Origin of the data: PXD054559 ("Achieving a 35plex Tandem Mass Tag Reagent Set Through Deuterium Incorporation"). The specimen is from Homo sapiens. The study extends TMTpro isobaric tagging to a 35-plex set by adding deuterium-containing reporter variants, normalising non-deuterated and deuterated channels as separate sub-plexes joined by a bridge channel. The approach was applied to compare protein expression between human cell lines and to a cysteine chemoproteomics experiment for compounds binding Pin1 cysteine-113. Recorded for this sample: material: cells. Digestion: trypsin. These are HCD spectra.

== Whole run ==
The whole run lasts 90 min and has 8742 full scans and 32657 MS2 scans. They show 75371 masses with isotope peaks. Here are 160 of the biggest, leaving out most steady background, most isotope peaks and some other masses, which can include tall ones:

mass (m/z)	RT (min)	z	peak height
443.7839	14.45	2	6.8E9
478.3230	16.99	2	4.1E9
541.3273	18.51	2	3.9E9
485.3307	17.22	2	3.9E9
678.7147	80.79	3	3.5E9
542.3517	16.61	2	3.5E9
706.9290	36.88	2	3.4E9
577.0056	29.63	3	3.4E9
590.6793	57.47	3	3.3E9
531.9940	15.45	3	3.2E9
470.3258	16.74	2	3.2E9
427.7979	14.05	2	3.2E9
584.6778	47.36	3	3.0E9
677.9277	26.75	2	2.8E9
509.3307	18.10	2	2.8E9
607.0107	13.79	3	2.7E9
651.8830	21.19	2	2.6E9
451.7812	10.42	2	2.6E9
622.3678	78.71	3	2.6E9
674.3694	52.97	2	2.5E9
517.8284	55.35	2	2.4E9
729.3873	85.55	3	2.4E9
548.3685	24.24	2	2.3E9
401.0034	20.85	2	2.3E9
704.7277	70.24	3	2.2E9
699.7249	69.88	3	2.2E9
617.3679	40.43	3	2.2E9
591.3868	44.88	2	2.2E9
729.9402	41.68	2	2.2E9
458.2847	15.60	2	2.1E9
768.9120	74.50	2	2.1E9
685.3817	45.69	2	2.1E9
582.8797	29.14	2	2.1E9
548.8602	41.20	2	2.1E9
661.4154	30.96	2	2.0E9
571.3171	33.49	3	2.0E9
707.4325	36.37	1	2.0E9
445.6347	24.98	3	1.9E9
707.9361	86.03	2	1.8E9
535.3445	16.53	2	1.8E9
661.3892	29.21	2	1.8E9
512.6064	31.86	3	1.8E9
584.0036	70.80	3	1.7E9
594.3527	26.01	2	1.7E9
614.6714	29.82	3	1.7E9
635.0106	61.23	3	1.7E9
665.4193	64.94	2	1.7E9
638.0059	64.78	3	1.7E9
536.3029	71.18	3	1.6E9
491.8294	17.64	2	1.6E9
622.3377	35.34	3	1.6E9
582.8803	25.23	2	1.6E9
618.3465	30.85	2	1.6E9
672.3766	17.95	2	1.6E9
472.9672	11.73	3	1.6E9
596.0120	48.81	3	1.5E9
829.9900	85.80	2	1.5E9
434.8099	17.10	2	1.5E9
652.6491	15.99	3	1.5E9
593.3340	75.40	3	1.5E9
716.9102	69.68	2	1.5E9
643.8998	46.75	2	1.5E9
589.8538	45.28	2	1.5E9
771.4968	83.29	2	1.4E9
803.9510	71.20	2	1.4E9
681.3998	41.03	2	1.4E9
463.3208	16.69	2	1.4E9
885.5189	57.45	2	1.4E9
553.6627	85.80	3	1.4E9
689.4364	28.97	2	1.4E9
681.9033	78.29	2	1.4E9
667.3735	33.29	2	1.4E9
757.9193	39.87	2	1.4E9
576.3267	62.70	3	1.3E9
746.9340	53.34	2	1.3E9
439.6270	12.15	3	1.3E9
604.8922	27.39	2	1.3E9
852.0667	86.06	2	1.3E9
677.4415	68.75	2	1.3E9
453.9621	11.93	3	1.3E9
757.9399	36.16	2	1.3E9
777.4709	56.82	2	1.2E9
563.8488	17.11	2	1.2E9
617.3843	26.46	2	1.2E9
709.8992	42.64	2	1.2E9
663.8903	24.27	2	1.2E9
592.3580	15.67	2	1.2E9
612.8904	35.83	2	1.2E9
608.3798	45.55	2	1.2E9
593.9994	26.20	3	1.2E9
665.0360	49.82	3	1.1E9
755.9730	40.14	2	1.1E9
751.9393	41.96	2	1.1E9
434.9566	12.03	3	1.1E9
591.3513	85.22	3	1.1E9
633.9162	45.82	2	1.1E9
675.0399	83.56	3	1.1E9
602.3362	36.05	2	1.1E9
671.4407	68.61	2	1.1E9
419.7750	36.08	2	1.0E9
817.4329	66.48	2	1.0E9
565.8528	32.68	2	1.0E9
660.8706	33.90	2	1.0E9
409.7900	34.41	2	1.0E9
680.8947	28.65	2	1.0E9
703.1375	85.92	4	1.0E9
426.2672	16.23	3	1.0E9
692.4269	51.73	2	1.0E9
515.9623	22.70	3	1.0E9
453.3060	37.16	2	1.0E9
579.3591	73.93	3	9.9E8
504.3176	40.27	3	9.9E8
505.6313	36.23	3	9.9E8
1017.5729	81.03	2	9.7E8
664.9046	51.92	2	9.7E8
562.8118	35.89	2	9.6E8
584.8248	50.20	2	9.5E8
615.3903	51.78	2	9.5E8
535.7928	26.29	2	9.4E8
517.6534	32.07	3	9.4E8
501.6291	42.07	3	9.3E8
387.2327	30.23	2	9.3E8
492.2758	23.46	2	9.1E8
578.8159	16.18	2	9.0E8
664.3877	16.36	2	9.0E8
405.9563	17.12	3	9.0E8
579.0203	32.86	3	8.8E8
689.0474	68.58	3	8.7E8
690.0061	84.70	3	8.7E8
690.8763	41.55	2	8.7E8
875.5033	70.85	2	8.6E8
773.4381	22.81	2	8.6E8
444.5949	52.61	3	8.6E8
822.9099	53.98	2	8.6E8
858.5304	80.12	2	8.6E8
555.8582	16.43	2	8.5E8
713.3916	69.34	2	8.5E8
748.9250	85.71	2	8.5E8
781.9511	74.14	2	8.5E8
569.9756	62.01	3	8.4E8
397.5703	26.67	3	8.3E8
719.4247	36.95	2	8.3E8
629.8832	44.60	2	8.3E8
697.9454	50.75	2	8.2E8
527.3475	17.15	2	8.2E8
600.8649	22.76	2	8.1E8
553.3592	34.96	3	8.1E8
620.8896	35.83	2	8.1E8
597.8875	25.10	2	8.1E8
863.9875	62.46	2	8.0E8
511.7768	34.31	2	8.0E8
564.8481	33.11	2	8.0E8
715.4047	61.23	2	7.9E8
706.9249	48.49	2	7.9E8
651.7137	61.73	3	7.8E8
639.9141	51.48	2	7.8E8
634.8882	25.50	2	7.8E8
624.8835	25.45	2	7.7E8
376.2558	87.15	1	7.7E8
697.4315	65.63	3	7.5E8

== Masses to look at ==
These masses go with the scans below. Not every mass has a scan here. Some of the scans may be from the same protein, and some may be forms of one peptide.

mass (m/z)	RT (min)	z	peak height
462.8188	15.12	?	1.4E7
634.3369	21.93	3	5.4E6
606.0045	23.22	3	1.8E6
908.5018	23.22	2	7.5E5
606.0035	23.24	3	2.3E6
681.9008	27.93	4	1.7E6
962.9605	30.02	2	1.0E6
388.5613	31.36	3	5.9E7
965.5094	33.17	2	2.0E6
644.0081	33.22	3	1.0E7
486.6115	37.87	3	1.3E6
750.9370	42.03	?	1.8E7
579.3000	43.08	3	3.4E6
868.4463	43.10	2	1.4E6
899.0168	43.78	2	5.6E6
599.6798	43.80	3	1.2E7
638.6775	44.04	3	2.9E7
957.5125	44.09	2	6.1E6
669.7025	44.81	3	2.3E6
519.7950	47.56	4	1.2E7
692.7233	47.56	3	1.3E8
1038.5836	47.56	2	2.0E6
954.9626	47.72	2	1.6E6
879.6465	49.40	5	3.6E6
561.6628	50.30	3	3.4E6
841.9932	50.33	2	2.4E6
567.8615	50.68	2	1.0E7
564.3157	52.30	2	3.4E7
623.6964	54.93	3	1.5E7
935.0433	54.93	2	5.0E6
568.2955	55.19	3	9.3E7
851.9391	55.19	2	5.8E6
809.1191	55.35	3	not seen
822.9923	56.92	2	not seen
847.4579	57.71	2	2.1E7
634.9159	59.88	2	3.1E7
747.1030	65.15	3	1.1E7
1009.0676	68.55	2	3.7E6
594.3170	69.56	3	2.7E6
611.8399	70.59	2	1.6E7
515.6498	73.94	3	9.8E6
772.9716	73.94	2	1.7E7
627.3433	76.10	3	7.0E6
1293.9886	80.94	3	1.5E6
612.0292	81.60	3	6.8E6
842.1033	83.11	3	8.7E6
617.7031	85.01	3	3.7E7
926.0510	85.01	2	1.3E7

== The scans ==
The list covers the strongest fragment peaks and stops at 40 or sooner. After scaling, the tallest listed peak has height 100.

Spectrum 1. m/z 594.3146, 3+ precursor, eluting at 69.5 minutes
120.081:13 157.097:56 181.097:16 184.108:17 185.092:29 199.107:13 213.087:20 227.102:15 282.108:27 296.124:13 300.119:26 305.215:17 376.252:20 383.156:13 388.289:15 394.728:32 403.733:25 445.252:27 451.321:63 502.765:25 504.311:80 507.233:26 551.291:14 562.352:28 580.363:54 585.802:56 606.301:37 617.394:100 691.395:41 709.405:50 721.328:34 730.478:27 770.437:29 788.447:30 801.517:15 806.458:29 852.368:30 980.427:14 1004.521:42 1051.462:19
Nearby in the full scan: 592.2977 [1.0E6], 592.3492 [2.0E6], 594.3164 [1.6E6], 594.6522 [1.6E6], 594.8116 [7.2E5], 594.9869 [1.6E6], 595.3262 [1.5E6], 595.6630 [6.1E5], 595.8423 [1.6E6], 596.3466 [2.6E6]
Fragment ions: 507.23 (y5); 606.30 (y6 +V); 721.33 (y7 +D); 852.37 (y8 +M); 980.43 (y9 +Q); 1051.46 (y10 +A); 376.25 (b1 +(+304.21)-A); 504.31 (b2 +Q); 617.39 (b3 +L); 730.48 (b4 +L); 801.52 (b5 +A); 305.22 (whole tag)
Best candidate: (+304.21)-AQLLAQMDVSMGGR [0.99]

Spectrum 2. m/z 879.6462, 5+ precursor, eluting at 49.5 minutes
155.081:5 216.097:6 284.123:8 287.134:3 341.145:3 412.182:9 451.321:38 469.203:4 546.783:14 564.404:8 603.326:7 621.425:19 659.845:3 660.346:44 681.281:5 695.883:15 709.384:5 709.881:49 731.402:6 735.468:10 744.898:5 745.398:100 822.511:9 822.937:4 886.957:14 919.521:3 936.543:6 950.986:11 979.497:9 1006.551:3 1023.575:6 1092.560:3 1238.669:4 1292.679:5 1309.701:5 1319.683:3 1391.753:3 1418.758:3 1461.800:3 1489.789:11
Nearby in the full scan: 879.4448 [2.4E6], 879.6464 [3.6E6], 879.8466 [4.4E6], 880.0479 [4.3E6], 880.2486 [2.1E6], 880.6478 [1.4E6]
Fragment ions: 451.32 (y1 +K(+304.21)); 564.40 (y2 +L); 621.43 (y3 +G); 735.47 (y4 +N); 936.54 (y6 +NS); 1023.58 (y7 +S); 1238.67 (y9 +NT); 1309.70 (y10 +A); 1092.56 (b8); 546.78 (b8²⁺); 603.33 (b9²⁺ +I); 1319.68 (b10 +N); 660.35 (b10²⁺); 1418.76 (b11 +V); 709.88 (b11²⁺); 1489.79 (b12 +A); 745.40 (b12²⁺); 886.96 (b15²⁺ +PGE); 950.99 (b16²⁺ +Q); 979.50 (b17²⁺ +G); 919.52 (y6-NH3); 1006.55 (y7-NH3); 1292.68 (y10-NH3); 1391.75 (y11-NH3); 695.88 (y11-H2O²⁺); 1461.80 (a12); 155.08 (internal-PG); 216.10 (internal-TN); 284.12 (internal-PGE); 287.13 (internal-ANT); 341.15 (internal-PDQ); 412.18 (internal-PGEQ); 469.20 (internal-PGEQG)
Best candidate: (+304.21)-STRPGSSDINVAPGEQGPDQEETNTLVANTSNSNGLK(+304.21) isolated at M+1 [0.80]; alternatively (+304.21)-STRPGSSDINVAPGEQGPDQEETN(+0.98)TLVANTSNSNGLK(+304.21) [0.05]
A deamidated peptide is hard to tell from a heavier isotope of the unmodified one.

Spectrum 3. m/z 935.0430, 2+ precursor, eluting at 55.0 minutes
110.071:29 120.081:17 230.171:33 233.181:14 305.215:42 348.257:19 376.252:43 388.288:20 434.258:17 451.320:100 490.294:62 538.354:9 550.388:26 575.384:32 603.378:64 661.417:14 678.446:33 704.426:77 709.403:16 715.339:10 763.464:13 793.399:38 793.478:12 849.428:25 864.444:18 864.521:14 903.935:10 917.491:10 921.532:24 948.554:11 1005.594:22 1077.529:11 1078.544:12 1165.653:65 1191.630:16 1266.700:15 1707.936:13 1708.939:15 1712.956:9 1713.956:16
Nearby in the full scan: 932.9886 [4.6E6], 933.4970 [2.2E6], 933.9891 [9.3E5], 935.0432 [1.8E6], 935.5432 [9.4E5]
Fragment ions: 451.32 (y1 +K(+304.21)); 550.39 (y2 +V); 678.45 (y3 +Q); 793.48 (y4 +D); 921.53 (y6 +GA); 1165.65 (y8 +PF); 1266.70 (y9 +T); 376.25 (b1 +(+304.21)-A); 490.29 (b2 +N); 603.38 (b3 +I); 704.43 (b4 +T); 948.55 (b6 +PF); 1191.63 (b9 +GAD); 661.42 (y3-NH3); 348.26 (a1); 575.38 (a3); 120.08 (imm(F)); 305.22 (whole tag)
Best candidate: (+304.21)-ANITPFGADQVK(+304.21) [0.99]

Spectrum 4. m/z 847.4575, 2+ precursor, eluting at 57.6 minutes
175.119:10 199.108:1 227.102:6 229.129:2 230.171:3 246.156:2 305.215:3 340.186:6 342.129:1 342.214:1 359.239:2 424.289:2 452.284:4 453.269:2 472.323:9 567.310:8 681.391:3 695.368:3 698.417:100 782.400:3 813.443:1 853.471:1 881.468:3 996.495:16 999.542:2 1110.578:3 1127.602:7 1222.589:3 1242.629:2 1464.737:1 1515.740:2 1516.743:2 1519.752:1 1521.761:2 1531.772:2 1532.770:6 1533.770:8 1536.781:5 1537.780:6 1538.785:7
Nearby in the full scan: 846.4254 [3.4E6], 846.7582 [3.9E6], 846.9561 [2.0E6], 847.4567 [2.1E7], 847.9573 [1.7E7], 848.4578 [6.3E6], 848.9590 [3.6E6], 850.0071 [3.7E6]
Fragment ions: 175.12 (y1 +R); 246.16 (y2 +A); 359.24 (y3 +I); 472.32 (y4 +I); 698.42 (y6 +PE); 813.44 (y7 +D); 999.54 (y9 +SV); 1127.60 (y10 +Q); 1242.63 (y11 +D); 452.28 (b1 +(+304.21)-F); 567.31 (b2 +D); 695.37 (b3 +Q); 782.40 (b4 +S); 881.47 (b5 +V); 996.50 (b6 +D); 1222.59 (b8 +PE); 229.13 (y2-NH3); 342.21 (y3-NH3); 681.39 (y6-NH3); 1110.58 (y10-NH3); 424.29 (a1); 853.47 (a5); 199.11 (internal-PE-CO); 227.10 (internal-PE); 340.19 (internal-PEI); 342.13 (internal-DPE); 453.27 (internal-PEII); 305.22 (whole tag)
Best candidate: (+304.21)-FDQSVDPEIIAR [0.99]

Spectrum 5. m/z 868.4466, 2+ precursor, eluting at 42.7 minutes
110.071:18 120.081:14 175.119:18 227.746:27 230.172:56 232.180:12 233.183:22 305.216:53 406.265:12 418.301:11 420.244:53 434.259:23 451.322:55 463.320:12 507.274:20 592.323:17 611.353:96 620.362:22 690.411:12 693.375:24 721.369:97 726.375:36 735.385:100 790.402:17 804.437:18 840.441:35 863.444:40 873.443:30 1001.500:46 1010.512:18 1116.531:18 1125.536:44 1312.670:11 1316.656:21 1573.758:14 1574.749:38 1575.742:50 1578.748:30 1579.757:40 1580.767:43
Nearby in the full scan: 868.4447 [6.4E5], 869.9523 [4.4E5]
Fragment ions: 451.32 (y1 +K(+304.21)); 611.35 (y2 +C(+57.02)); 726.38 (y3 +D); 873.44 (y4 +F); 1001.50 (y5 +Q); 1116.53 (y6 +D); 1316.66 (y8 +SL); 420.24 (b1 +(+304.21)-D); 507.27 (b2 +S); 620.36 (b3 +L); 735.39 (b4 +D); 863.44 (b5 +Q); 1010.51 (b6 +F); 1125.54 (b7 +D); 120.08 (imm(F)); 305.22 (whole tag)
Best candidate: (+304.21)-DSLDQFDC(+57.02)K(+304.21) [0.99]

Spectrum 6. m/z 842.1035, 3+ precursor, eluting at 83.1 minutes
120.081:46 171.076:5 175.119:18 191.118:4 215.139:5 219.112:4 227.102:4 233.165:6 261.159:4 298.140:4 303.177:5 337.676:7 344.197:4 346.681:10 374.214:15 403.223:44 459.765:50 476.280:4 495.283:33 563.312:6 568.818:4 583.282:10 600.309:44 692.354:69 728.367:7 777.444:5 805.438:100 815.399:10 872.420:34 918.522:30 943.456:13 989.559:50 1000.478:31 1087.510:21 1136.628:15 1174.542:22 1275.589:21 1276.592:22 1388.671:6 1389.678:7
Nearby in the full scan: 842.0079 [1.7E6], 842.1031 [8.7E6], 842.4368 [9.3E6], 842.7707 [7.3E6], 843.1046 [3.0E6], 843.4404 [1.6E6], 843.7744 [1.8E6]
Fragment ions: 175.12 (y1 +R); 303.18 (y2 +Q); 374.21 (y3 +A); 600.31 (y5 +PE); 728.37 (y6 +Q); 815.40 (y7 +S); 872.42 (y8 +G); 943.46 (y9 +A); 1000.48 (y10 +G); 1087.51 (y11 +S); 1174.54 (y12 +S); 1275.59 (y13 +T); 1388.67 (y14 +L); 476.28 (b2 +(+304.21)-GN); 563.31 (b3 +S); 692.35 (b4 +E); 805.44 (b5 +L); 918.52 (b6 +L); 989.56 (b7 +A); 1136.63 (b8 +F); 583.28 (y5-NH3); 777.44 (a5); 191.12 (internal-AF-CO); 215.14 (internal-LT); 219.11 (internal-AF); 227.10 (internal-PE); 233.17 (internal-FL-CO); 261.16 (internal-FL); 298.14 (internal-PEA); 120.08 (imm(F)); 1276.59 (y13 M+1); 1389.68 (y14 M+1)
Best candidate: (+304.21)-GNSELLAFLTSSGAGSQPEAQR [0.99]

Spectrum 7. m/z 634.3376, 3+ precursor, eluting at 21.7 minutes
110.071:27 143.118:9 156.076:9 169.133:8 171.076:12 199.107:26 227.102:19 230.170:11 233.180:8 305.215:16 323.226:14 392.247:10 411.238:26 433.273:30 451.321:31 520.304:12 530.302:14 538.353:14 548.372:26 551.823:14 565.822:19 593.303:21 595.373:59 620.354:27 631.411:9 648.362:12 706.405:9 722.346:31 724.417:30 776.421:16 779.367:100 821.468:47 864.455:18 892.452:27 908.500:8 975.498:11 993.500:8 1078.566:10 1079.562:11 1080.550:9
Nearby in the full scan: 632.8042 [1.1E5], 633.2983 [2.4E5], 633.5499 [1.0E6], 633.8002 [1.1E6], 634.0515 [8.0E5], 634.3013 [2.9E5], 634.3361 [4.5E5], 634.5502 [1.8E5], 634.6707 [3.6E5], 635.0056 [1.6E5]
Fragment ions: 451.32 (y1 +K(+304.21)); 538.35 (y2 +S); 595.37 (y3 +G); 724.42 (y4 +E); 821.47 (y5 +P); 411.24 (y5²⁺); 908.50 (y6 +S); 433.27 (b1 +(+304.21)-Q); 593.30 (b2 +C(+57.02)); 722.35 (b3 +E); 779.37 (b4 +G); 892.45 (b5 +I); 993.50 (b6 +T); 706.41 (y4-H2O); 975.50 (b6-H2O); 864.46 (a5); 199.11 (internal-PE-CO); 227.10 (internal-PE); 305.22 (whole tag)
Best candidate: (+304.21)-QC(+57.02)EGITSPEGSK(+304.21) [0.99]

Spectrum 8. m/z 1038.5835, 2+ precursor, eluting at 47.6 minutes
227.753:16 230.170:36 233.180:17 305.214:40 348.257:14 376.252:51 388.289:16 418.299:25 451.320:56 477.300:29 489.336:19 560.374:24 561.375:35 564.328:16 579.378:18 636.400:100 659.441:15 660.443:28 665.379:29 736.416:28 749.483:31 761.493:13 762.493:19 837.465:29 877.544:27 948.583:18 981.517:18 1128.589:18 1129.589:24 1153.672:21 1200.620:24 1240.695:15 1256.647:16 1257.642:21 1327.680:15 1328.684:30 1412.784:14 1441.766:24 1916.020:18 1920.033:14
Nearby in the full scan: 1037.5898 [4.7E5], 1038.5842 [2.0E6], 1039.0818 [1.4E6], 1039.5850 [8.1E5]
Fragment ions: 451.32 (y1 +K(+304.21)); 579.38 (y2 +Q); 636.40 (y3 +G); 749.48 (y4 +I); 877.54 (y6 +GA); 948.58 (y7 +A); 376.25 (b1 +(+304.21)-A); 477.30 (b2 +T); 564.33 (b3 +S); 665.38 (b4 +T); 736.42 (b5 +A); 837.47 (b6 +T); 981.52 (b8 +SG); 1128.59 (b9 +F); 1256.65 (b11 +AG); 1327.68 (b12 +A); 348.26 (a1); 305.21 (whole tag); 1129.59 (b9 M+1); 1257.64 (b11 M+1)
Best candidate: (+304.21)-ATSTATSGFAGAIGQK(+304.21) [0.99]

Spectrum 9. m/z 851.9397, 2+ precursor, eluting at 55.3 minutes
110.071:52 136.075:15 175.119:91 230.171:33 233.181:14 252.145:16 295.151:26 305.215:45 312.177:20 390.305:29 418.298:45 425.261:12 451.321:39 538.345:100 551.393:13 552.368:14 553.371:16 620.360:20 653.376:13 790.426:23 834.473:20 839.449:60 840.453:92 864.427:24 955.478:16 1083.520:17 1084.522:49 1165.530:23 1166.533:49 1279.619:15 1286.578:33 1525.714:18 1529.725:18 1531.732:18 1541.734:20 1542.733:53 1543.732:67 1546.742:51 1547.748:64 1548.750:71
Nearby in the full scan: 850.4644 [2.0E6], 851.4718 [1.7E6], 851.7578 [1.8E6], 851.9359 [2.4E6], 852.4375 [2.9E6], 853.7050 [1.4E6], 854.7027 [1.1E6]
Fragment ions: 175.12 (y1 +R); 312.18 (y2 +H); 425.26 (y3 +I); 538.35 (y4 +I); 653.38 (y5 +D); 839.45 (y6 +W); 1083.52 (y8 +ED); 418.30 (b1 +(+304.21)-I); 620.36 (b3 +SD); 864.43 (b5 +ED); 1165.53 (b7 +WD); 295.15 (y2-NH3); 390.31 (a1); 110.07 (imm(H)); 305.22 (whole tag)
Best candidate: (+304.21)-ISDEDWDIIHR [0.99]

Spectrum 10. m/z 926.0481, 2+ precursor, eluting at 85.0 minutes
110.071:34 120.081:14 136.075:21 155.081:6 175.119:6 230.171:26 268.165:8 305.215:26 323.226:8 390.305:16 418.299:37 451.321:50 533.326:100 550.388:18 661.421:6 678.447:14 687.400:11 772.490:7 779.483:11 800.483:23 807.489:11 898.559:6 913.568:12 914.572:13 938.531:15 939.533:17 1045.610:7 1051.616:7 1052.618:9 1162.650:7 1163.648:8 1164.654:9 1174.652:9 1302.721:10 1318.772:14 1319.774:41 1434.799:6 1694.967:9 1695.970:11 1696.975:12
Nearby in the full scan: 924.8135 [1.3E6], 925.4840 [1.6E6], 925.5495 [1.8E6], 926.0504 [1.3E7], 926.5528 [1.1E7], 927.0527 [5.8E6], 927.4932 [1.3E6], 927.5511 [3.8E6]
Fragment ions: 451.32 (y1 +K(+304.21)); 550.39 (y2 +V); 678.45 (y3 +Q); 807.49 (y4 +E); 938.53 (y5 +M); 1051.62 (y6 +I); 1318.77 (y9 +PGL); 418.30 (b1 +(+304.21)-L); 533.33 (b2 +D); 687.40 (b4 +PG); 800.48 (b5 +L); 913.57 (b6 +I); 661.42 (y3-NH3); 390.31 (a1); 772.49 (a5); 155.08 (internal-PG); 268.17 (internal-PGL); 305.22 (whole tag); 914.57 (b6 M+1); 939.53 (y5 M+1)
Best candidate: (+304.21)-LDPGLIMEQVK(+304.21) [0.99]

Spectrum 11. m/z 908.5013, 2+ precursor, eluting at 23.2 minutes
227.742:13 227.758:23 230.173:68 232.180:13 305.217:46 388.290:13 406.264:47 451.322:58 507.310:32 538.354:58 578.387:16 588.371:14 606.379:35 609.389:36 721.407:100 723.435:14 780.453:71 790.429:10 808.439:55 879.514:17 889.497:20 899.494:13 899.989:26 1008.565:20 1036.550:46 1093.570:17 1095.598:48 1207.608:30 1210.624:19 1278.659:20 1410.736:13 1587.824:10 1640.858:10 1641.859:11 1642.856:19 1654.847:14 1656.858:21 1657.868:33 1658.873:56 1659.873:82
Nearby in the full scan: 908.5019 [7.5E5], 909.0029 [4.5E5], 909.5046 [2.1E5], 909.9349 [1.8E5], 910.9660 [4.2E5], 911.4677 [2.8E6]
Fragment ions: 451.32 (y1 +K(+304.21)); 538.35 (y2 +S); 609.39 (y3 +A); 723.44 (y4 +N); 780.45 (y5 +G); 1008.57 (y7 +VE); 1095.60 (y8 +S); 1210.62 (y9 +D); 1410.74 (y11 +TV); 406.26 (b1 +(+304.21)-T); 507.31 (b2 +T); 606.38 (b3 +V); 721.41 (b4 +D); 808.44 (b5 +S); 1036.55 (b7 +VE); 1093.57 (b8 +G); 1207.61 (b9 +N); 1278.66 (b10 +A); 588.37 (b3-H2O); 790.43 (b5-H2O); 889.50 (b6-H2O); 578.39 (a3); 899.49 (parent-H2O²⁺); 899.99 (parent-NH3²⁺); 305.22 (whole tag)
Best candidate: (+304.21)-TTVDSVEGNASK(+304.21) [0.99]

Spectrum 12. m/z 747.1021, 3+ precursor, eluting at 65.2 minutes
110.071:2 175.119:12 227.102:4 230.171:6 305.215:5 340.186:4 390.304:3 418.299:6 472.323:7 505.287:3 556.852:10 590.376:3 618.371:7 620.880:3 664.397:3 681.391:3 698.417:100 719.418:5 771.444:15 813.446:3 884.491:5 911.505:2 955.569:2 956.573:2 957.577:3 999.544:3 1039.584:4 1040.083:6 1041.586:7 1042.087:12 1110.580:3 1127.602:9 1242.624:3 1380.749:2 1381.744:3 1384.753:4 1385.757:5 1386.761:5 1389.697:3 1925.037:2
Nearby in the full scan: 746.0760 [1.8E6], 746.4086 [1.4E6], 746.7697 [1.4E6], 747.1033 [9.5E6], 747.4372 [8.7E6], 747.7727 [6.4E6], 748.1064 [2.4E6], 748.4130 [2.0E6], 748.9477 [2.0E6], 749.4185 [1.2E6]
Relative to scan 4, this peptide measures about 545.38 Da heavier. Shared peaks include that scan's y1, y4, y6, y7, y9, y10 and y11.
Fragment ions: 175.12 (y1 +R); 472.32 (y4 +IIA); 698.42 (y6 +PE); 813.45 (y7 +D); 999.54 (y9 +SV); 1127.60 (y10 +Q); 1242.62 (y11 +D); 1389.70 (y12 +F); 911.51 (y13²⁺ +K(+304.21)); 418.30 (b1 +(+304.21)-I); 556.85 (b4²⁺ +K(+304.21)FD); 620.88 (b5²⁺ +Q); 664.40 (b6²⁺ +S); 771.44 (b8²⁺ +VD); 884.49 (b10²⁺ +PE); 681.39 (y6-NH3); 1110.58 (y10-NH3); 390.30 (a1); 227.10 (internal-PE); 340.19 (internal-PEI); 305.22 (whole tag)
Best candidate: (+304.21)-IK(+304.21)FDQSVDPEIIAR [0.99]

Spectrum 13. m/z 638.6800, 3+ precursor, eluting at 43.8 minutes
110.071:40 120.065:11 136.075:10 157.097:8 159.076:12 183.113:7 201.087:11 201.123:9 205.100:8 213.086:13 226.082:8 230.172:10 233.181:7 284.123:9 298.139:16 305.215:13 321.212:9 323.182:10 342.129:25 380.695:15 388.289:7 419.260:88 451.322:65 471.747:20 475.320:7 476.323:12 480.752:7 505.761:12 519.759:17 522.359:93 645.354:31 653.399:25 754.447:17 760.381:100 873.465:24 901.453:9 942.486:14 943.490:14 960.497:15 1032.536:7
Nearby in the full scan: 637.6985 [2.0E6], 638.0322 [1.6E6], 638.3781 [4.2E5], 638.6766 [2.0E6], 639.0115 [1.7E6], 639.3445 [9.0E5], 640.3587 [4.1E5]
Fragment ions: 451.32 (y1 +K(+304.21)); 522.36 (y2 +A); 653.40 (y3 +M); 754.45 (y4 +T); 419.26 (b1 +(+304.21)-N); 645.35 (b3 +PE); 760.38 (b4 +D); 873.47 (b5 +L); 960.50 (b6 +S); 942.49 (b6-H2O); 159.08 (internal-SA); 183.11 (internal-LS-H2O); 201.09 (internal-AE); 201.12 (internal-LS); 342.13 (internal-PED); 305.22 (whole tag); 943.49 (b6-H2O M+1)
Best candidate: (+304.21)-NPEDLSAETMAK(+304.21) [0.90]

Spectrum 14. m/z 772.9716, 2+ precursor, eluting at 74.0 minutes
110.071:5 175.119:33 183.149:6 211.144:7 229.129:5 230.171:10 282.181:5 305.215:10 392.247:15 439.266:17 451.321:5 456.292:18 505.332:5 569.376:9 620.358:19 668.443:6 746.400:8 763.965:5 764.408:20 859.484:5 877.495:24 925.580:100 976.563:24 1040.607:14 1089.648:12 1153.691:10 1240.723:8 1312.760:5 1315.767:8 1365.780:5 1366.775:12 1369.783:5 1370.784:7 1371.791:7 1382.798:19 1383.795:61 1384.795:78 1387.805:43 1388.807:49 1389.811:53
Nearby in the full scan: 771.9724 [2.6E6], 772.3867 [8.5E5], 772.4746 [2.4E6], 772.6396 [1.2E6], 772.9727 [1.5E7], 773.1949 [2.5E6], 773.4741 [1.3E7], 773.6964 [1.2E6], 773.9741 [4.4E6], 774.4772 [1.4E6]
Fragment ions: 175.12 (y1 +R); 456.29 (y4 +PLA); 569.38 (y5 +L); 668.44 (y6 +V); 925.58 (y9 +GSI); 1040.61 (y10 +D); 1153.69 (y11 +I); 392.25 (b1 +(+304.21)-S); 505.33 (b2 +I); 620.36 (b3 +D); 764.41 (b5 +GS); 877.50 (b6 +I); 976.56 (b7 +V); 1089.65 (b8 +L); 229.13 (y2-NH3); 439.27 (y4-NH3); 746.40 (b5-H2O); 859.48 (b6-H2O); 763.97 (parent-H2O²⁺); 183.15 (internal-LP-CO); 211.14 (internal-LP); 282.18 (internal-PLA); 305.22 (whole tag)
Best candidate: (+304.21)-SIDGSIVLPLAR [0.99]

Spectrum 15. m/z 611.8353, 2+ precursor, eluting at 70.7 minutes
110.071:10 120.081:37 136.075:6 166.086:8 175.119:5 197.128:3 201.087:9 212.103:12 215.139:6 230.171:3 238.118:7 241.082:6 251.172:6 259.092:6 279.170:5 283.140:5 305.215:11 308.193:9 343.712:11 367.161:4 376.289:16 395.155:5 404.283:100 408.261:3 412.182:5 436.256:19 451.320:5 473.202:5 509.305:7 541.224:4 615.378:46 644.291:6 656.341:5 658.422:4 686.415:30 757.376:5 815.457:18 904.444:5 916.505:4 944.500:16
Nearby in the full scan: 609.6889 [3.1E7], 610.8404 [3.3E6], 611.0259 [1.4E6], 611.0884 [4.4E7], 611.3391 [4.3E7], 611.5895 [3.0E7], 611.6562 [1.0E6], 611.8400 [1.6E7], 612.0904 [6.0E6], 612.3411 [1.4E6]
Fragment ions: 166.09 (y1 +F); 279.17 (y2 +I); 404.28 (b1 +(+304.21)-V); 615.38 (b3 +PN); 686.42 (b4 +A); 815.46 (b5 +E); 944.50 (b6 +E); 376.29 (a1); 658.42 (a4); 916.51 (a6); 201.09 (internal-AE); 212.10 (internal-PN); 241.08 (internal-EE-H2O); 259.09 (internal-EE); 283.14 (internal-PNA); 412.18 (internal-PNAE); 541.22 (internal-PNAEE); 120.08 (imm(F)); 305.22 (whole tag)
Best candidate: (+304.21)-VPNAEEIF [0.98]

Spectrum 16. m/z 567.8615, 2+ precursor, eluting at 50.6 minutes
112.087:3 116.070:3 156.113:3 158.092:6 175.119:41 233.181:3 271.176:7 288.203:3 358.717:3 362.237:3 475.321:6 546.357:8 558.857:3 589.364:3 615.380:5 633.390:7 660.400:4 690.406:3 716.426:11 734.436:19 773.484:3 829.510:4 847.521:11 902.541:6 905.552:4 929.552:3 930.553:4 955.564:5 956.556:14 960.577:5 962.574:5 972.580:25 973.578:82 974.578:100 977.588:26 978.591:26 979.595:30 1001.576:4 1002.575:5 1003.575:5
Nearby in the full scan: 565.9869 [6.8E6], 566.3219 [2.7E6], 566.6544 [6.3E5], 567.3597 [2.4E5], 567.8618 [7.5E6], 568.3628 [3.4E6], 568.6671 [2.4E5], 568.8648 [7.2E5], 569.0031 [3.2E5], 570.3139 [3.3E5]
Fragment ions: 175.12 (y1 +R); 288.20 (y2 +L); 589.36 (y5 +STL); 660.40 (y6 +A); 773.48 (y7 +L); 362.24 (b1 +(+304.21)-G); 475.32 (b2 +L); 546.36 (b3 +A); 633.39 (b4 +S); 734.44 (b5 +T); 847.52 (b6 +L); 158.09 (y1-NH3); 271.18 (y2-NH3); 615.38 (b4-H2O); 716.43 (b5-H2O); 829.51 (b6-H2O); 558.86 (parent-H2O²⁺); 112.09 (imm(R-NH3))
Best candidate: (+304.21)-GLASTLLR [0.99]

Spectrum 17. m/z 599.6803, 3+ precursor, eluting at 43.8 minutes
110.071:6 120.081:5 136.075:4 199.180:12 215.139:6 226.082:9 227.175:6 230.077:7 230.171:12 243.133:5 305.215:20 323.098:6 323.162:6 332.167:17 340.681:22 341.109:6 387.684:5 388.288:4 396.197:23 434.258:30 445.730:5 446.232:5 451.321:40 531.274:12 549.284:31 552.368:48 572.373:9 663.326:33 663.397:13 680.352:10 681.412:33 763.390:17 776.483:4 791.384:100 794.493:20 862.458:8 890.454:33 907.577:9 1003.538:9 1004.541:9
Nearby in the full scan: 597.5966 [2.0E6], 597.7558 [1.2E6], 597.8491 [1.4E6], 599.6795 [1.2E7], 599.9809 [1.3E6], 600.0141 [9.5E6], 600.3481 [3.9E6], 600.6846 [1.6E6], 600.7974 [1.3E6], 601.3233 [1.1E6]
Fragment ions: 451.32 (y1 +K(+304.21)); 552.37 (y2 +T); 681.41 (y3 +E); 794.49 (y4 +L); 907.58 (y5 +L); 434.26 (b1 +(+304.21)-E); 549.28 (b2 +D); 663.33 (b3 +N); 791.38 (b4 +Q); 890.45 (b5 +V); 1003.54 (b6 +L); 663.40 (y3-H2O); 776.48 (y4-H2O); 531.27 (b2-H2O); 763.39 (a4); 862.46 (a5); 199.18 (internal-LL-CO); 215.14 (internal-LE-CO); 227.18 (internal-LL); 230.08 (internal-DN); 243.13 (internal-LE); 305.22 (whole tag); 1004.54 (b6 M+1)
Best candidate: (+304.21)-EDNQVLLETK(+304.21) [0.99]

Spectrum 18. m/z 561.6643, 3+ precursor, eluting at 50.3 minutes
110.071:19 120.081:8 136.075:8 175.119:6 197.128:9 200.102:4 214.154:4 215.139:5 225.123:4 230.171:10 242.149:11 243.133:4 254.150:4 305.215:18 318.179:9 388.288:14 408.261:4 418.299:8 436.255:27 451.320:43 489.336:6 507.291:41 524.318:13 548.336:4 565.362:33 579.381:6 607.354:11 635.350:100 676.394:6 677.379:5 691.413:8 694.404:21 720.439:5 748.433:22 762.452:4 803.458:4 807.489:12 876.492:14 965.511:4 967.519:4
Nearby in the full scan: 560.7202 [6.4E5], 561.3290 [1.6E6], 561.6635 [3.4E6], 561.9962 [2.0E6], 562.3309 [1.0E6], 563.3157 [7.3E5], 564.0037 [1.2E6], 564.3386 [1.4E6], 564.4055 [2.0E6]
Fragment ions: 451.32 (y1 +K(+304.21)); 565.36 (y2 +N); 694.40 (y3 +E); 807.49 (y4 +L); 436.26 (b1 +(+304.21)-M); 507.29 (b2 +A); 635.35 (b3 +Q); 748.43 (b4 +L); 876.49 (b5 +Q); 548.34 (y2-NH3); 676.39 (y3-H2O); 677.38 (y3-NH3); 408.26 (a1); 607.35 (a3); 720.44 (a4); 200.10 (internal-AQ); 214.15 (internal-QL-CO); 215.14 (internal-LE-CO); 225.12 (internal-LE-H2O); 242.15 (internal-QL); 243.13 (internal-LE); 305.22 (whole tag)
Best candidate: (+304.21)-MAQLQLENK(+304.21) [0.99]

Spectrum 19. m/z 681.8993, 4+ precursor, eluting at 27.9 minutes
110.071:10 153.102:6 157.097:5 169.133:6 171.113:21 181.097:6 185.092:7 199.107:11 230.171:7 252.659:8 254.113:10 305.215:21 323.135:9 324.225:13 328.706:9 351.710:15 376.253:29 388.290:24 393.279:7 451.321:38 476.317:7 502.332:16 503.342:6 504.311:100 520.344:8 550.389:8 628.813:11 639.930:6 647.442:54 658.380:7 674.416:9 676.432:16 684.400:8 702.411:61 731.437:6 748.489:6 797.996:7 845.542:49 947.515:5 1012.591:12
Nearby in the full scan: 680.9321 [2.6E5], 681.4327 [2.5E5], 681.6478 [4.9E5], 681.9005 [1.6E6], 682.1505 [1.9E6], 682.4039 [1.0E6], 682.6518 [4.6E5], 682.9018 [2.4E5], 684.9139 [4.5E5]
Fragment ions: 451.32 (y1 +K(+304.21)); 550.39 (y2 +V); 647.44 (y3 +P); 324.23 (y3²⁺); 748.49 (y4 +T); 845.54 (y5 +P); 376.25 (b1 +(+304.21)-A); 504.31 (b2 +Q); 702.41 (b4 +PT); 684.40 (b4-H2O); 476.32 (a2); 674.42 (a4); 157.10 (internal-PS-CO); 171.11 (internal-PT-CO); 181.10 (internal-PT-H2O); 185.09 (internal-PS); 199.11 (internal-PT); 502.33 (internal-SK(+304.21)-H2O); 520.34 (internal-SK(+304.21)); 305.22 (whole tag)
Best candidate: (+304.21)-AQPTPSSSATQSK(+304.21)PTPVK(+304.21) [0.90]

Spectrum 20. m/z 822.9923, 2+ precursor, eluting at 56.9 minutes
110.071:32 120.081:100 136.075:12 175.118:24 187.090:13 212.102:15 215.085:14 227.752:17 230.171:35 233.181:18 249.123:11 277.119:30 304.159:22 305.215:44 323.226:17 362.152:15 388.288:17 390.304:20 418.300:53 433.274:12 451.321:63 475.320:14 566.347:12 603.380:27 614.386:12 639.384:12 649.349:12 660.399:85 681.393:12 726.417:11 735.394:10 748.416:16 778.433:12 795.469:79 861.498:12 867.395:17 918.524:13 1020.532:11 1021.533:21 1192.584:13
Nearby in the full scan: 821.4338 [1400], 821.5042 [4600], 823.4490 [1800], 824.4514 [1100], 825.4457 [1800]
Fragment ions: 451.32 (y1 +K(+304.21)); 614.39 (y2 +Y); 433.27 (b1 +(+304.21)-Q); 649.35 (b3 +ES); 748.42 (b4 +V); 861.50 (b5 +L); 918.52 (b6 +G); 136.08 (imm(Y)); 305.22 (whole tag)
Best candidate: (+304.21)-QESVLGLYK(+304.21) [0.99]

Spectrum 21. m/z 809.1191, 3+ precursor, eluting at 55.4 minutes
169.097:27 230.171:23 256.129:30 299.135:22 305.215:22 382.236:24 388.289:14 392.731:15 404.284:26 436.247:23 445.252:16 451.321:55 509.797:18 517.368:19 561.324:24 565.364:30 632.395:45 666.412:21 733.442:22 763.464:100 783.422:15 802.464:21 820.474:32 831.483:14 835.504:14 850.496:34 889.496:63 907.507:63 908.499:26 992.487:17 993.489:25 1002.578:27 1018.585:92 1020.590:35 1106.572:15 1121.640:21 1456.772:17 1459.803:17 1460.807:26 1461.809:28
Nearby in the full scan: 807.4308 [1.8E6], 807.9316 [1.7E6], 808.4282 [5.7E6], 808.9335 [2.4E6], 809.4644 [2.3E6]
Fragment ions: 451.32 (y1 +K(+304.21)); 565.36 (y2 +N); 666.41 (y3 +T); 763.46 (y4 +P); 382.24 (y4²⁺); 850.50 (y5 +S); 1018.59 (y7 +PA); 509.80 (y7²⁺); 404.28 (b1 +(+304.21)-V); 517.37 (b2 +L); 632.40 (b3 +D); 733.44 (b4 +T); 820.47 (b5 +S); 907.51 (b6 +S); 1020.59 (b7 +L); 1121.64 (b8 +T); 802.46 (b5-H2O); 889.50 (b6-H2O); 1002.58 (b7-H2O); 169.10 (internal-AP); 256.13 (internal-SAP); 305.22 (whole tag)
Best candidate: (+304.21)-VLDTSSLTQSAPASPTNK(+304.21) [0.99]

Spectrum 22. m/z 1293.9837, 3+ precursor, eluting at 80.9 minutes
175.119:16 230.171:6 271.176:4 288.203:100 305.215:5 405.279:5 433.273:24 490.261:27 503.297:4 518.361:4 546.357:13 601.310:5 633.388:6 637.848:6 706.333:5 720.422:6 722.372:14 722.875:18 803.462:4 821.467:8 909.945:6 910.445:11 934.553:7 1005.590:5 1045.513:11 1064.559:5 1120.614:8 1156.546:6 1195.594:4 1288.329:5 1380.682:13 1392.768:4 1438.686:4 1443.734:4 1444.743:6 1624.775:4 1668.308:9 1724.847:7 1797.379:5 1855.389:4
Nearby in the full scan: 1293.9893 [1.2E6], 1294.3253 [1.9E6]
Fragment ions: 175.12 (y1 +R); 288.20 (y2 +L); 490.26 (y4 +SD); 706.33 (y6 +TD); 1045.51 (y9 +PLE); 601.31 (y10²⁺ +R); 1443.73 (y12 +LE); 722.37 (y12²⁺); 909.95 (y15²⁺ +PYD); 433.27 (b1 +(+304.21)-Q); 546.36 (b2 +I); 633.39 (b3 +S); 720.42 (b4 +S); 821.47 (b5 +T); 934.55 (b6 +L); 1005.59 (b7 +A); 1120.61 (b8 +D); 271.18 (y2-NH3); 803.46 (b5-H2O); 405.28 (a1); 518.36 (a2); 305.22 (whole tag); 722.88 (y12²⁺ M+1); 910.45 (y15²⁺ M+1); 1444.74 (y12 M+1)
Best candidate: (+304.21)-QISSTLADTAVAAQVN(+0.98)GEPYDLERPLETDSDLR [0.60]

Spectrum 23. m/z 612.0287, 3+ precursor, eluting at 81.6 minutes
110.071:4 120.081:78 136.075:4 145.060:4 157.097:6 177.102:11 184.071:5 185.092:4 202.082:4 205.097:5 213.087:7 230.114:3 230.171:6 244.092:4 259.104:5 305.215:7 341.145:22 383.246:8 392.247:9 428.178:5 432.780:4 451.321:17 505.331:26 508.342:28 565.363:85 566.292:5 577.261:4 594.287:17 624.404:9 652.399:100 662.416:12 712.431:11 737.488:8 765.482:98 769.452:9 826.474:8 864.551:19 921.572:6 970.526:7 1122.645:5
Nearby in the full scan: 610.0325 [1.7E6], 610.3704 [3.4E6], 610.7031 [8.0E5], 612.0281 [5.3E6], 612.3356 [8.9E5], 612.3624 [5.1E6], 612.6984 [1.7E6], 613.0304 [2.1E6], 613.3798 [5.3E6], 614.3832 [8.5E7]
Fragment ions: 451.32 (y1 +K(+304.21)); 508.34 (y2 +G); 565.36 (y3 +G); 712.43 (y4 +F); 769.45 (y5 +G); 826.47 (y6 +G); 970.53 (y8 +GS); 392.25 (b1 +(+304.21)-S); 505.33 (b2 +L); 652.40 (b3 +F); 765.48 (b4 +L); 864.55 (b5 +V); 921.57 (b6 +G); 1122.65 (b9 +SGG); 624.40 (a3); 737.49 (a4); 145.06 (internal-GS); 157.10 (internal-VG); 177.10 (internal-GF-CO); 184.07 (internal-GSG-H2O); 202.08 (internal-GSG); 205.10 (internal-GF); 259.10 (internal-GSGG); 120.08 (imm(F)); 305.22 (whole tag)
Best candidate: (+304.21)-SLFLVGSGGFGGK(+304.21) [0.99]

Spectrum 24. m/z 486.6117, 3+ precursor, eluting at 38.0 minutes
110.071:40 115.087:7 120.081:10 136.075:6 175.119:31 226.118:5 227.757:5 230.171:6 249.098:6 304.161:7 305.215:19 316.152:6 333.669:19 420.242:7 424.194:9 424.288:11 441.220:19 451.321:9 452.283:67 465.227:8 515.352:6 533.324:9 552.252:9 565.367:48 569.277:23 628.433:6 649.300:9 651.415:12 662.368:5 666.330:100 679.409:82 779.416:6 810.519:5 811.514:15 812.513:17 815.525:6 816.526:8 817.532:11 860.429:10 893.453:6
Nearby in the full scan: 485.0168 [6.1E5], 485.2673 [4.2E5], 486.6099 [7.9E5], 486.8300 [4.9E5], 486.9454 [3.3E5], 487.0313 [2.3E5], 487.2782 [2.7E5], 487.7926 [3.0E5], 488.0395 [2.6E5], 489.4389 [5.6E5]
Fragment ions: 175.12 (y1 +R); 304.16 (y2 +E); 441.22 (y3 +H); 569.28 (y4 +Q); 666.33 (y5 +P); 333.67 (y5²⁺); 779.42 (y6 +L); 893.45 (y7 +N); 452.28 (b1 +(+304.21)-F); 565.37 (b2 +L); 679.41 (b3 +N); 424.19 (y3-NH3); 552.25 (y4-NH3); 649.30 (y5-NH3); 424.29 (a1); 651.42 (a3); 226.12 (internal-PQ); 110.07 (imm(H)); 120.08 (imm(F)); 305.22 (whole tag)
Best candidate: (+304.21)-FLNLPQHER [0.99]

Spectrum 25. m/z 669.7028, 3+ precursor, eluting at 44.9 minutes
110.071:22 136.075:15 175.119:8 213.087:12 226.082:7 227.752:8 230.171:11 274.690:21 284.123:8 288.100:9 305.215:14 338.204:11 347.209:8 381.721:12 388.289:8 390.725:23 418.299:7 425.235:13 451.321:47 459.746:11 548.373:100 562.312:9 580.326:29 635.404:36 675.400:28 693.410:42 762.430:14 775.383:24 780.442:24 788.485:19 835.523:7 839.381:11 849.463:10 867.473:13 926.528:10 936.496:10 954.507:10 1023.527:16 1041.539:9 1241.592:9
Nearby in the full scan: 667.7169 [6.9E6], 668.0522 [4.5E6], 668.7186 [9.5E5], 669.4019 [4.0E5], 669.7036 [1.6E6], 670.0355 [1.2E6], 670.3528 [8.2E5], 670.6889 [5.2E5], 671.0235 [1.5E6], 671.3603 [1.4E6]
Fragment ions: 451.32 (y1 +K(+304.21)); 548.37 (y2 +P); 274.69 (y2²⁺); 635.40 (y3 +S); 835.52 (y5 +SL); 580.33 (b3 +(+304.21)-SST); 693.41 (b4 +L); 780.44 (b5 +S); 867.47 (b6 +S); 954.51 (b7 +S); 1041.54 (b8 +S); 562.31 (b3-H2O); 675.40 (b4-H2O); 762.43 (b5-H2O); 849.46 (b6-H2O); 936.50 (b7-H2O); 1023.53 (b8-H2O); 1241.59 (b10-H2O); 305.22 (whole tag)
Best candidate: (+304.21)-SSTLSSSSMSLSPK(+304.21) [0.99]

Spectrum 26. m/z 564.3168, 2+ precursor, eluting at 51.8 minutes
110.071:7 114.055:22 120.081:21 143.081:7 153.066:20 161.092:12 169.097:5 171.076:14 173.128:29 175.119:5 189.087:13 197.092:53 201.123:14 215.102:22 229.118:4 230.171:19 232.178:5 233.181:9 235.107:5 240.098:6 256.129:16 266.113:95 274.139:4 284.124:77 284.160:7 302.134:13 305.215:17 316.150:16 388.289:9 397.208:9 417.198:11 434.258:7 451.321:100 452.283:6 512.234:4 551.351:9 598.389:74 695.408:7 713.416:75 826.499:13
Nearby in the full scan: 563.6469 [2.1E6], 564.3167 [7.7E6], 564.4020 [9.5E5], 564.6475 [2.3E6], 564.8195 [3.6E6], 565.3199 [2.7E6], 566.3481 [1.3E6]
Fragment ions: 451.32 (y1 +K(+304.21)); 598.39 (y2 +F); 713.42 (y3 +D); 826.50 (y4 +L); 114.06 (b1 +(+42.01)-A); 215.10 (b2 +T); 302.13 (b3 +S); 695.41 (y3-H2O); 197.09 (b2-H2O); 284.12 (b3-H2O); 397.21 (b4-H2O); 512.23 (b5-H2O); 274.14 (a3); 161.09 (internal-TS-CO); 171.08 (internal-TS-H2O); 173.13 (internal-SL-CO); 189.09 (internal-TS); 201.12 (internal-SL); 229.12 (internal-LD); 316.15 (internal-SLD); 417.20 (internal-TSLD); 120.08 (imm(F)); 305.22 (whole tag)
Best candidate: (+42.01)-ATSLDFK(+304.21) [0.99]

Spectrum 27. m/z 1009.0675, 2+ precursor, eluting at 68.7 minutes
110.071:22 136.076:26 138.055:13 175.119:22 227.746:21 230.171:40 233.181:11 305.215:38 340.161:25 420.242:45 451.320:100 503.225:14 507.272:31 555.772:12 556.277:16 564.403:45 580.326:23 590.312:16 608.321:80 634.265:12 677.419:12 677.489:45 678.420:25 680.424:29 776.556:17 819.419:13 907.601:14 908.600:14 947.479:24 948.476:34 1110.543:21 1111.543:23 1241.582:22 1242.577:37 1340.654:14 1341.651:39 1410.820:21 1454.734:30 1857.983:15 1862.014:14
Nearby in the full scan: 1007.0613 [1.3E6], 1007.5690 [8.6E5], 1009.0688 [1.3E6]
Fragment ions: 451.32 (y1 +K(+304.21)); 564.40 (y2 +I); 677.49 (y3 +L); 776.56 (y4 +V); 907.60 (y5 +M); 420.24 (b1 +(+304.21)-D); 507.27 (b2 +S); 608.32 (b3 +T); 819.42 (b5 +PN); 947.48 (b6 +Q); 1110.54 (b7 +Y); 1241.58 (b8 +M); 1340.65 (b9 +V); 590.31 (b3-H2O); 580.33 (a3); 340.16 (internal-PNQ); 503.23 (internal-PNQY); 634.27 (internal-PNQYM); 136.08 (imm(Y)); 305.22 (whole tag); 908.60 (y5 M+1); 1111.54 (b7 M+1)
Best candidate: (+304.21)-DSTPNQYMVLIK(+304.21) [0.99]

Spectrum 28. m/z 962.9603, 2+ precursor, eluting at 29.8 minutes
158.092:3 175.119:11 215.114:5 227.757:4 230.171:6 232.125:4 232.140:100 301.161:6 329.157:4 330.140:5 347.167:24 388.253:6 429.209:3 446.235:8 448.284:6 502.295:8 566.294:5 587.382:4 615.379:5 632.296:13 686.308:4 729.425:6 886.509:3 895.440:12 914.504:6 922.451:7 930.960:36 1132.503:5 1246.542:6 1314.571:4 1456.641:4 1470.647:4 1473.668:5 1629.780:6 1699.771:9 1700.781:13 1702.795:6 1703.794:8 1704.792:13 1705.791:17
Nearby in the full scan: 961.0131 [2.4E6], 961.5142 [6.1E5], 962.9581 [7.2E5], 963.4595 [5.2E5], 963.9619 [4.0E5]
Fragment ions: 175.12 (y1 +R); 232.14 (y2 +G); 347.17 (y3 +N(+0.98)); 446.24 (y4 +V); 632.30 (y6 +GE); 1132.50 (y10); 1246.54 (y11 +N); 1473.67 (y13 +NI); 566.29 (b2 +(+304.21)-M(+15.99)N); 158.09 (y1-NH3); 215.11 (y2-NH3); 329.16 (y3-H2O); 330.14 (y3-NH3); 429.21 (y4-NH3); 1456.64 (y13-NH3); 502.30 (b2-CH4SO); 615.38 (b3-CH4SO); 729.43 (b4-CH4SO); 914.50 (b6-CH4SO); 1629.78 (b12-CH4SO); 930.96 (parent-CH4SO²⁺)
Best candidate: (+304.21)-M(+15.99)NINGQWEGEVN(+0.98)GR [0.99]

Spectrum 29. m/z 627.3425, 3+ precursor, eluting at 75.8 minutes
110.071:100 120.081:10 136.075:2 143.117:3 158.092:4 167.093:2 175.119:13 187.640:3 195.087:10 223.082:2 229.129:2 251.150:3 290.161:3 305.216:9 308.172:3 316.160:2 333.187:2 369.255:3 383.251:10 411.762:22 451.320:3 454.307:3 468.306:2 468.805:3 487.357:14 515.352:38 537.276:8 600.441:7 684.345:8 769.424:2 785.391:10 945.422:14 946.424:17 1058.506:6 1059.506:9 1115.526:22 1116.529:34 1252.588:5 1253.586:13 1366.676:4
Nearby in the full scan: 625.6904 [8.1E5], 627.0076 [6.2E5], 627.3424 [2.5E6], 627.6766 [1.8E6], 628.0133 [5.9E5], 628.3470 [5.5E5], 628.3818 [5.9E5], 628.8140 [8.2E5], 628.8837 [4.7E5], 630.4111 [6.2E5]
Fragment ions: 175.12 (y1 +R); 333.19 (y3 +SA); 537.28 (y5 +GF); 684.35 (y6 +F); 785.39 (y7 +T); 945.42 (y8 +C(+57.02)); 1058.51 (y9 +L); 1115.53 (y10 +G); 1252.59 (y11 +H); 515.35 (b2 +(+304.21)-PI); 383.25 (b4²⁺ +LH); 411.76 (b5²⁺ +G); 468.31 (b6²⁺ +L); 158.09 (y1-NH3); 229.13 (y2-NH3); 316.16 (y3-NH3); 487.36 (a2); 600.44 (a3); 167.09 (internal-HG-CO); 195.09 (internal-HG); 251.15 (internal-LH); 308.17 (internal-LHG); 110.07 (imm(H)); 120.08 (imm(F)); 305.22 (whole tag); 468.81 (b6²⁺ M+1)
Best candidate: (+304.21)-PILHGLC(+57.02)TFGFSAR [0.99]

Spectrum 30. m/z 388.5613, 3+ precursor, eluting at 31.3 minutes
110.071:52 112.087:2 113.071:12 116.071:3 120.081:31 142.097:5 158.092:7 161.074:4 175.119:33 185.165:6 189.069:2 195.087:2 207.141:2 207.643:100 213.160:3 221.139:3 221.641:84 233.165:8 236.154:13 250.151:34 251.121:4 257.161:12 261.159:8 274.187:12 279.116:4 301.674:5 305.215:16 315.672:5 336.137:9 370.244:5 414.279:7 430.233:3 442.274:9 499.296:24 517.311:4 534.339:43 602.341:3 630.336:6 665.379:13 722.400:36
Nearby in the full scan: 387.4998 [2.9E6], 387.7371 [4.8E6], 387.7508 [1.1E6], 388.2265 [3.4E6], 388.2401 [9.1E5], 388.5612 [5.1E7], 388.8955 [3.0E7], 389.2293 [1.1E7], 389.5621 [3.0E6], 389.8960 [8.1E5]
Fragment ions: 175.12 (y1 +R); 274.19 (y2 +V); 534.34 (y4 +FL); 665.38 (y5 +M); 722.40 (y6 +G); 442.27 (b1 +(+304.21)-H); 221.64 (b1²⁺); 499.30 (b2 +G); 250.15 (b2²⁺); 630.34 (b3 +M); 315.67 (b3²⁺); 158.09 (y1-NH3); 257.16 (y2-NH3); 370.24 (y3-NH3); 517.31 (y4-NH3); 414.28 (a1); 602.34 (a3); 161.07 (internal-GM-CO); 185.17 (internal-LV-CO); 189.07 (internal-GM); 213.16 (internal-LV); 233.17 (internal-FL-CO); 251.12 (internal-MF-CO); 261.16 (internal-FL); 279.12 (internal-MF); 336.14 (internal-GMF); 110.07 (imm(H)); 112.09 (imm(R-NH3)); 120.08 (imm(F)); 305.22 (whole tag)
Best candidate: (+304.21)-HGMFLVR [0.99]

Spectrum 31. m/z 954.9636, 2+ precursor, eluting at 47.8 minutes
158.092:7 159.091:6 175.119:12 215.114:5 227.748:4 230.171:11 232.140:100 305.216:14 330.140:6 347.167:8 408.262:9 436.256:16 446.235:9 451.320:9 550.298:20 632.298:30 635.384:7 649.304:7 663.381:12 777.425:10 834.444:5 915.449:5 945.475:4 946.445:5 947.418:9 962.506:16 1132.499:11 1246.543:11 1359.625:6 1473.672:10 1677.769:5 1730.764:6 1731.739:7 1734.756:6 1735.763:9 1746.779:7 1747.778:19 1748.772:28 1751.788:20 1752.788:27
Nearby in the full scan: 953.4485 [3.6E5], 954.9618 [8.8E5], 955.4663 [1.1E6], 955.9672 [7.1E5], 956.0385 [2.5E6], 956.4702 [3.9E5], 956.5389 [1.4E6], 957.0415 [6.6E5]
Compared with scan 28, this peptide measures about 15.99 Da lighter. Shared peaks include scan 28's y1, y2, y3, y4, y6, y10, y11 and y13. Moved by the same mass: that scan's b2 to 550.30.
Fragment ions: 175.12 (y1 +R); 232.14 (y2 +G); 347.17 (y3 +N(+0.98)); 446.24 (y4 +V); 632.30 (y6 +GE); 947.42 (y8 +WE); 1132.50 (y10 +GQ); 1246.54 (y11 +N); 1359.63 (y12 +I); 1473.67 (y13 +N); 436.26 (b1 +(+304.21)-M); 550.30 (b2 +N); 663.38 (b3 +I); 777.43 (b4 +N); 834.44 (b5 +G); 962.51 (b6 +Q); 1677.77 (b12); 158.09 (y1-NH3); 215.11 (y2-NH3); 330.14 (y3-NH3); 945.48 (b6-NH3); 408.26 (a1); 635.38 (a3); 946.45 (parent-NH3²⁺); 159.09 (imm(W)); 305.22 (whole tag)
Best candidate: (+304.21)-MNINGQWEGEVN(+0.98)GR [0.99]

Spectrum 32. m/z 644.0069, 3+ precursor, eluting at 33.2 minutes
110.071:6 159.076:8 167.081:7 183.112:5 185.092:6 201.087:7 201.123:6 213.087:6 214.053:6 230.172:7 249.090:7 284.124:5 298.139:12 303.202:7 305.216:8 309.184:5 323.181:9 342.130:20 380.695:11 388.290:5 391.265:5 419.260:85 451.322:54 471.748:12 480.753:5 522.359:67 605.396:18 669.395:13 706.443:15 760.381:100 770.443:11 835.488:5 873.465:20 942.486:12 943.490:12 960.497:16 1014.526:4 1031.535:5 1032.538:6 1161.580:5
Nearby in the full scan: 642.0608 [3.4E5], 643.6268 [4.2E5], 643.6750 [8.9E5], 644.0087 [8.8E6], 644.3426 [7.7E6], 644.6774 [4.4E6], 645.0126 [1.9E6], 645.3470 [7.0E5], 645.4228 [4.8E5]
Relative to scan 13, the neutral mass is about 15.98 Da heavier. Recurring here: that scan's b1, b4, b5, b6, y1 and y2. Moved by the same mass: scan 13's y3 to 669.40, y4 to 770.44.
Fragment ions: 451.32 (y1 +K(+304.21)); 522.36 (y2 +A); 669.40 (y3 +M(+15.99)); 770.44 (y4 +T); 419.26 (b1 +(+304.21)-N); 760.38 (b4 +PED); 873.47 (b5 +L); 960.50 (b6 +S); 1031.54 (b7 +A); 605.40 (y3-CH4SO); 706.44 (y4-CH4SO); 835.49 (y5-CH4SO); 942.49 (b6-H2O); 391.27 (a1); 159.08 (internal-SA); 183.11 (internal-LS-H2O); 201.09 (internal-AE); 201.12 (internal-LS); 249.09 (internal-TM(+15.99)); 342.13 (internal-PED); 305.22 (whole tag); 943.49 (b6-H2O M+1); 1032.54 (b7 M+1)
Best candidate: (+304.21)-NPEDLSAETM(+15.99)AK(+304.21) [0.99]

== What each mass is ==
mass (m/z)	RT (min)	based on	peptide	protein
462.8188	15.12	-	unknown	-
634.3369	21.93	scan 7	(+304.21)-QC(+57.02)EGITSPEGSK(+304.21)	PPME1
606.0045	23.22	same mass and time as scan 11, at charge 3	(+304.21)-TTVDSVEGNASK(+304.21)	CCDC88A
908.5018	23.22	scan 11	(+304.21)-TTVDSVEGNASK(+304.21)	CCDC88A
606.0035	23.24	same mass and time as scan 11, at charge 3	(+304.21)-TTVDSVEGNASK(+304.21)	CCDC88A
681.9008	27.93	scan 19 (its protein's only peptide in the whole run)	(+304.21)-AQPTPSSSATQSK(+304.21)PTPVK(+304.21)	WDR5 (rests on one peptide)
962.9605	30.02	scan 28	(+304.21)-M(+15.99)NINGQWEGEVN(+0.98)GR	CRKL
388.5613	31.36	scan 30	(+304.21)-HGMFLVR	CRKL
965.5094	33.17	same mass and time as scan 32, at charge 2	(+304.21)-NPEDLSAETM(+15.99)AK(+304.21)	PPME1
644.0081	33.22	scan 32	(+304.21)-NPEDLSAETM(+15.99)AK(+304.21)	PPME1
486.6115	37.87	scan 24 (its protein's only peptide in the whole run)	(+304.21)-FLNLPQHER	SATB2 (rests on one peptide)
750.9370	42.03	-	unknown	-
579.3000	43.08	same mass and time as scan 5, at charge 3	(+304.21)-DSLDQFDC(+57.02)K(+304.21)	XPO5
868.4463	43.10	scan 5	(+304.21)-DSLDQFDC(+57.02)K(+304.21)	XPO5
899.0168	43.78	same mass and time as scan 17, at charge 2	(+304.21)-EDNQVLLETK(+304.21)	CCDC88A
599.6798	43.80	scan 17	(+304.21)-EDNQVLLETK(+304.21)	CCDC88A
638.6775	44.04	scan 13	(+304.21)-NPEDLSAETMAK(+304.21)	PPME1
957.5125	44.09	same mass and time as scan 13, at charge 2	(+304.21)-NPEDLSAETMAK(+304.21)	PPME1
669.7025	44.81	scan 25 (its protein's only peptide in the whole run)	(+304.21)-SSTLSSSSMSLSPK(+304.21)	TBX3 (rests on one peptide)
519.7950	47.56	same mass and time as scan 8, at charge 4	(+304.21)-ATSTATSGFAGAIGQK(+304.21)	HSD17B4
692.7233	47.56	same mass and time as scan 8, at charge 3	(+304.21)-ATSTATSGFAGAIGQK(+304.21)	HSD17B4
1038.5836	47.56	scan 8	(+304.21)-ATSTATSGFAGAIGQK(+304.21)	HSD17B4
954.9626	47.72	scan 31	(+304.21)-MNINGQWEGEVN(+0.98)GR	CRKL
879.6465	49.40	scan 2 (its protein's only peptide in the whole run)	(+304.21)-STRPGSSDINVAPGEQGPDQEETNTLVANTSNSNGLK(+304.21) isolated at M+1 (uncertain)	SLC30A1 (rests on one peptide)
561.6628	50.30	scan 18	(+304.21)-MAQLQLENK(+304.21)	CCDC88A
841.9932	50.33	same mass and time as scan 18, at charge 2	(+304.21)-MAQLQLENK(+304.21)	CCDC88A
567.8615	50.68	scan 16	(+304.21)-GLASTLLR	SLC25A29
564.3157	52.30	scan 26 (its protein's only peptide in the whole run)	(+42.01)-ATSLDFK(+304.21)	NXT2 (rests on one peptide)
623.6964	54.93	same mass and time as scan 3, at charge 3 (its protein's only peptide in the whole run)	(+304.21)-ANITPFGADQVK(+304.21)	SLC15A4 (rests on one peptide)
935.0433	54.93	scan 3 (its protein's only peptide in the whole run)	(+304.21)-ANITPFGADQVK(+304.21)	SLC15A4 (rests on one peptide)
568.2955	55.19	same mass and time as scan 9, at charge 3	(+304.21)-ISDEDWDIIHR	HSD17B4
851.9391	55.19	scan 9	(+304.21)-ISDEDWDIIHR	HSD17B4
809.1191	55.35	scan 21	(+304.21)-VLDTSSLTQSAPASPTNK(+304.21)	RPTOR
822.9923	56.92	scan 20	(+304.21)-QESVLGLYK(+304.21)	SLC25A29
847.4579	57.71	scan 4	(+304.21)-FDQSVDPEIIAR	YME1L1
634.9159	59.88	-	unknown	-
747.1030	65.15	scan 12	(+304.21)-IK(+304.21)FDQSVDPEIIAR	YME1L1
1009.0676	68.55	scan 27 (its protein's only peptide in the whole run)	(+304.21)-DSTPNQYMVLIK(+304.21)	BRAP (rests on one peptide)
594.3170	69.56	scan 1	(+304.21)-AQLLAQMDVSMGGR	YME1L1
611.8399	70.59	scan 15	(+304.21)-VPNAEEIF	TARS2
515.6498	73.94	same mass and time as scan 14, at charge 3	(+304.21)-SIDGSIVLPLAR	ATP13A1
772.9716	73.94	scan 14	(+304.21)-SIDGSIVLPLAR	ATP13A1
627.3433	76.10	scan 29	(+304.21)-PILHGLC(+57.02)TFGFSAR	HSD17B4
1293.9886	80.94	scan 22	(+304.21)-QISSTLADTAVAAQVN(+0.98)GEPYDLERPLETDSDLR (uncertain)	TARS2, if the peptide is right
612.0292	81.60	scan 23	(+304.21)-SLFLVGSGGFGGK(+304.21)	HSD17B4
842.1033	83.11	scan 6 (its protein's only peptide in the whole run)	(+304.21)-GNSELLAFLTSSGAGSQPEAQR	TRMT44 (rests on one peptide)
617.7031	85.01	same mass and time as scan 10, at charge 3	(+304.21)-LDPGLIMEQVK(+304.21)	TIMM13
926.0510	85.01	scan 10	(+304.21)-LDPGLIMEQVK(+304.21)	TIMM13

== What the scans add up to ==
- Scans 1, 4 and 12: 3 peptides of ATP-dependent zinc metalloprotease YME1L1 (YME1L1, Q96TA2). These scans cover residues 523-536 and 645-658 of its 773 residues.
- Scans 7, 13 and 32: 2 peptides of Protein phosphatase methylesterase 1 (PPME1, Q9Y570). These scans cover residues 122-133 and 237-248 of its 386 residues.
- Scans 8, 9, 23 and 29: 4 peptides of Peroxisomal multifunctional enzyme type 2 (HSD17B4, P51659). These scans cover residues 111-121, 316-331, 460-472 and 529-542 of its 736 residues.
- Scans 11, 17 and 18: 3 peptides of Girdin (CCDC88A, Q3V6T2). These scans cover residues 351-360, 481-492 and 720-728 of its 1871 residues.
- Scans 16 and 20: 2 peptides of Mitochondrial basic amino acids transporter (SLC25A29, Q8N8R3). These scans cover residues 52-60 and 250-257 of its 303 residues.
- Scans 28, 30 and 31: 2 peptides of Crk-like protein (CRKL, P46109). These scans cover residues 33-39 and 269-282 of its 303 residues.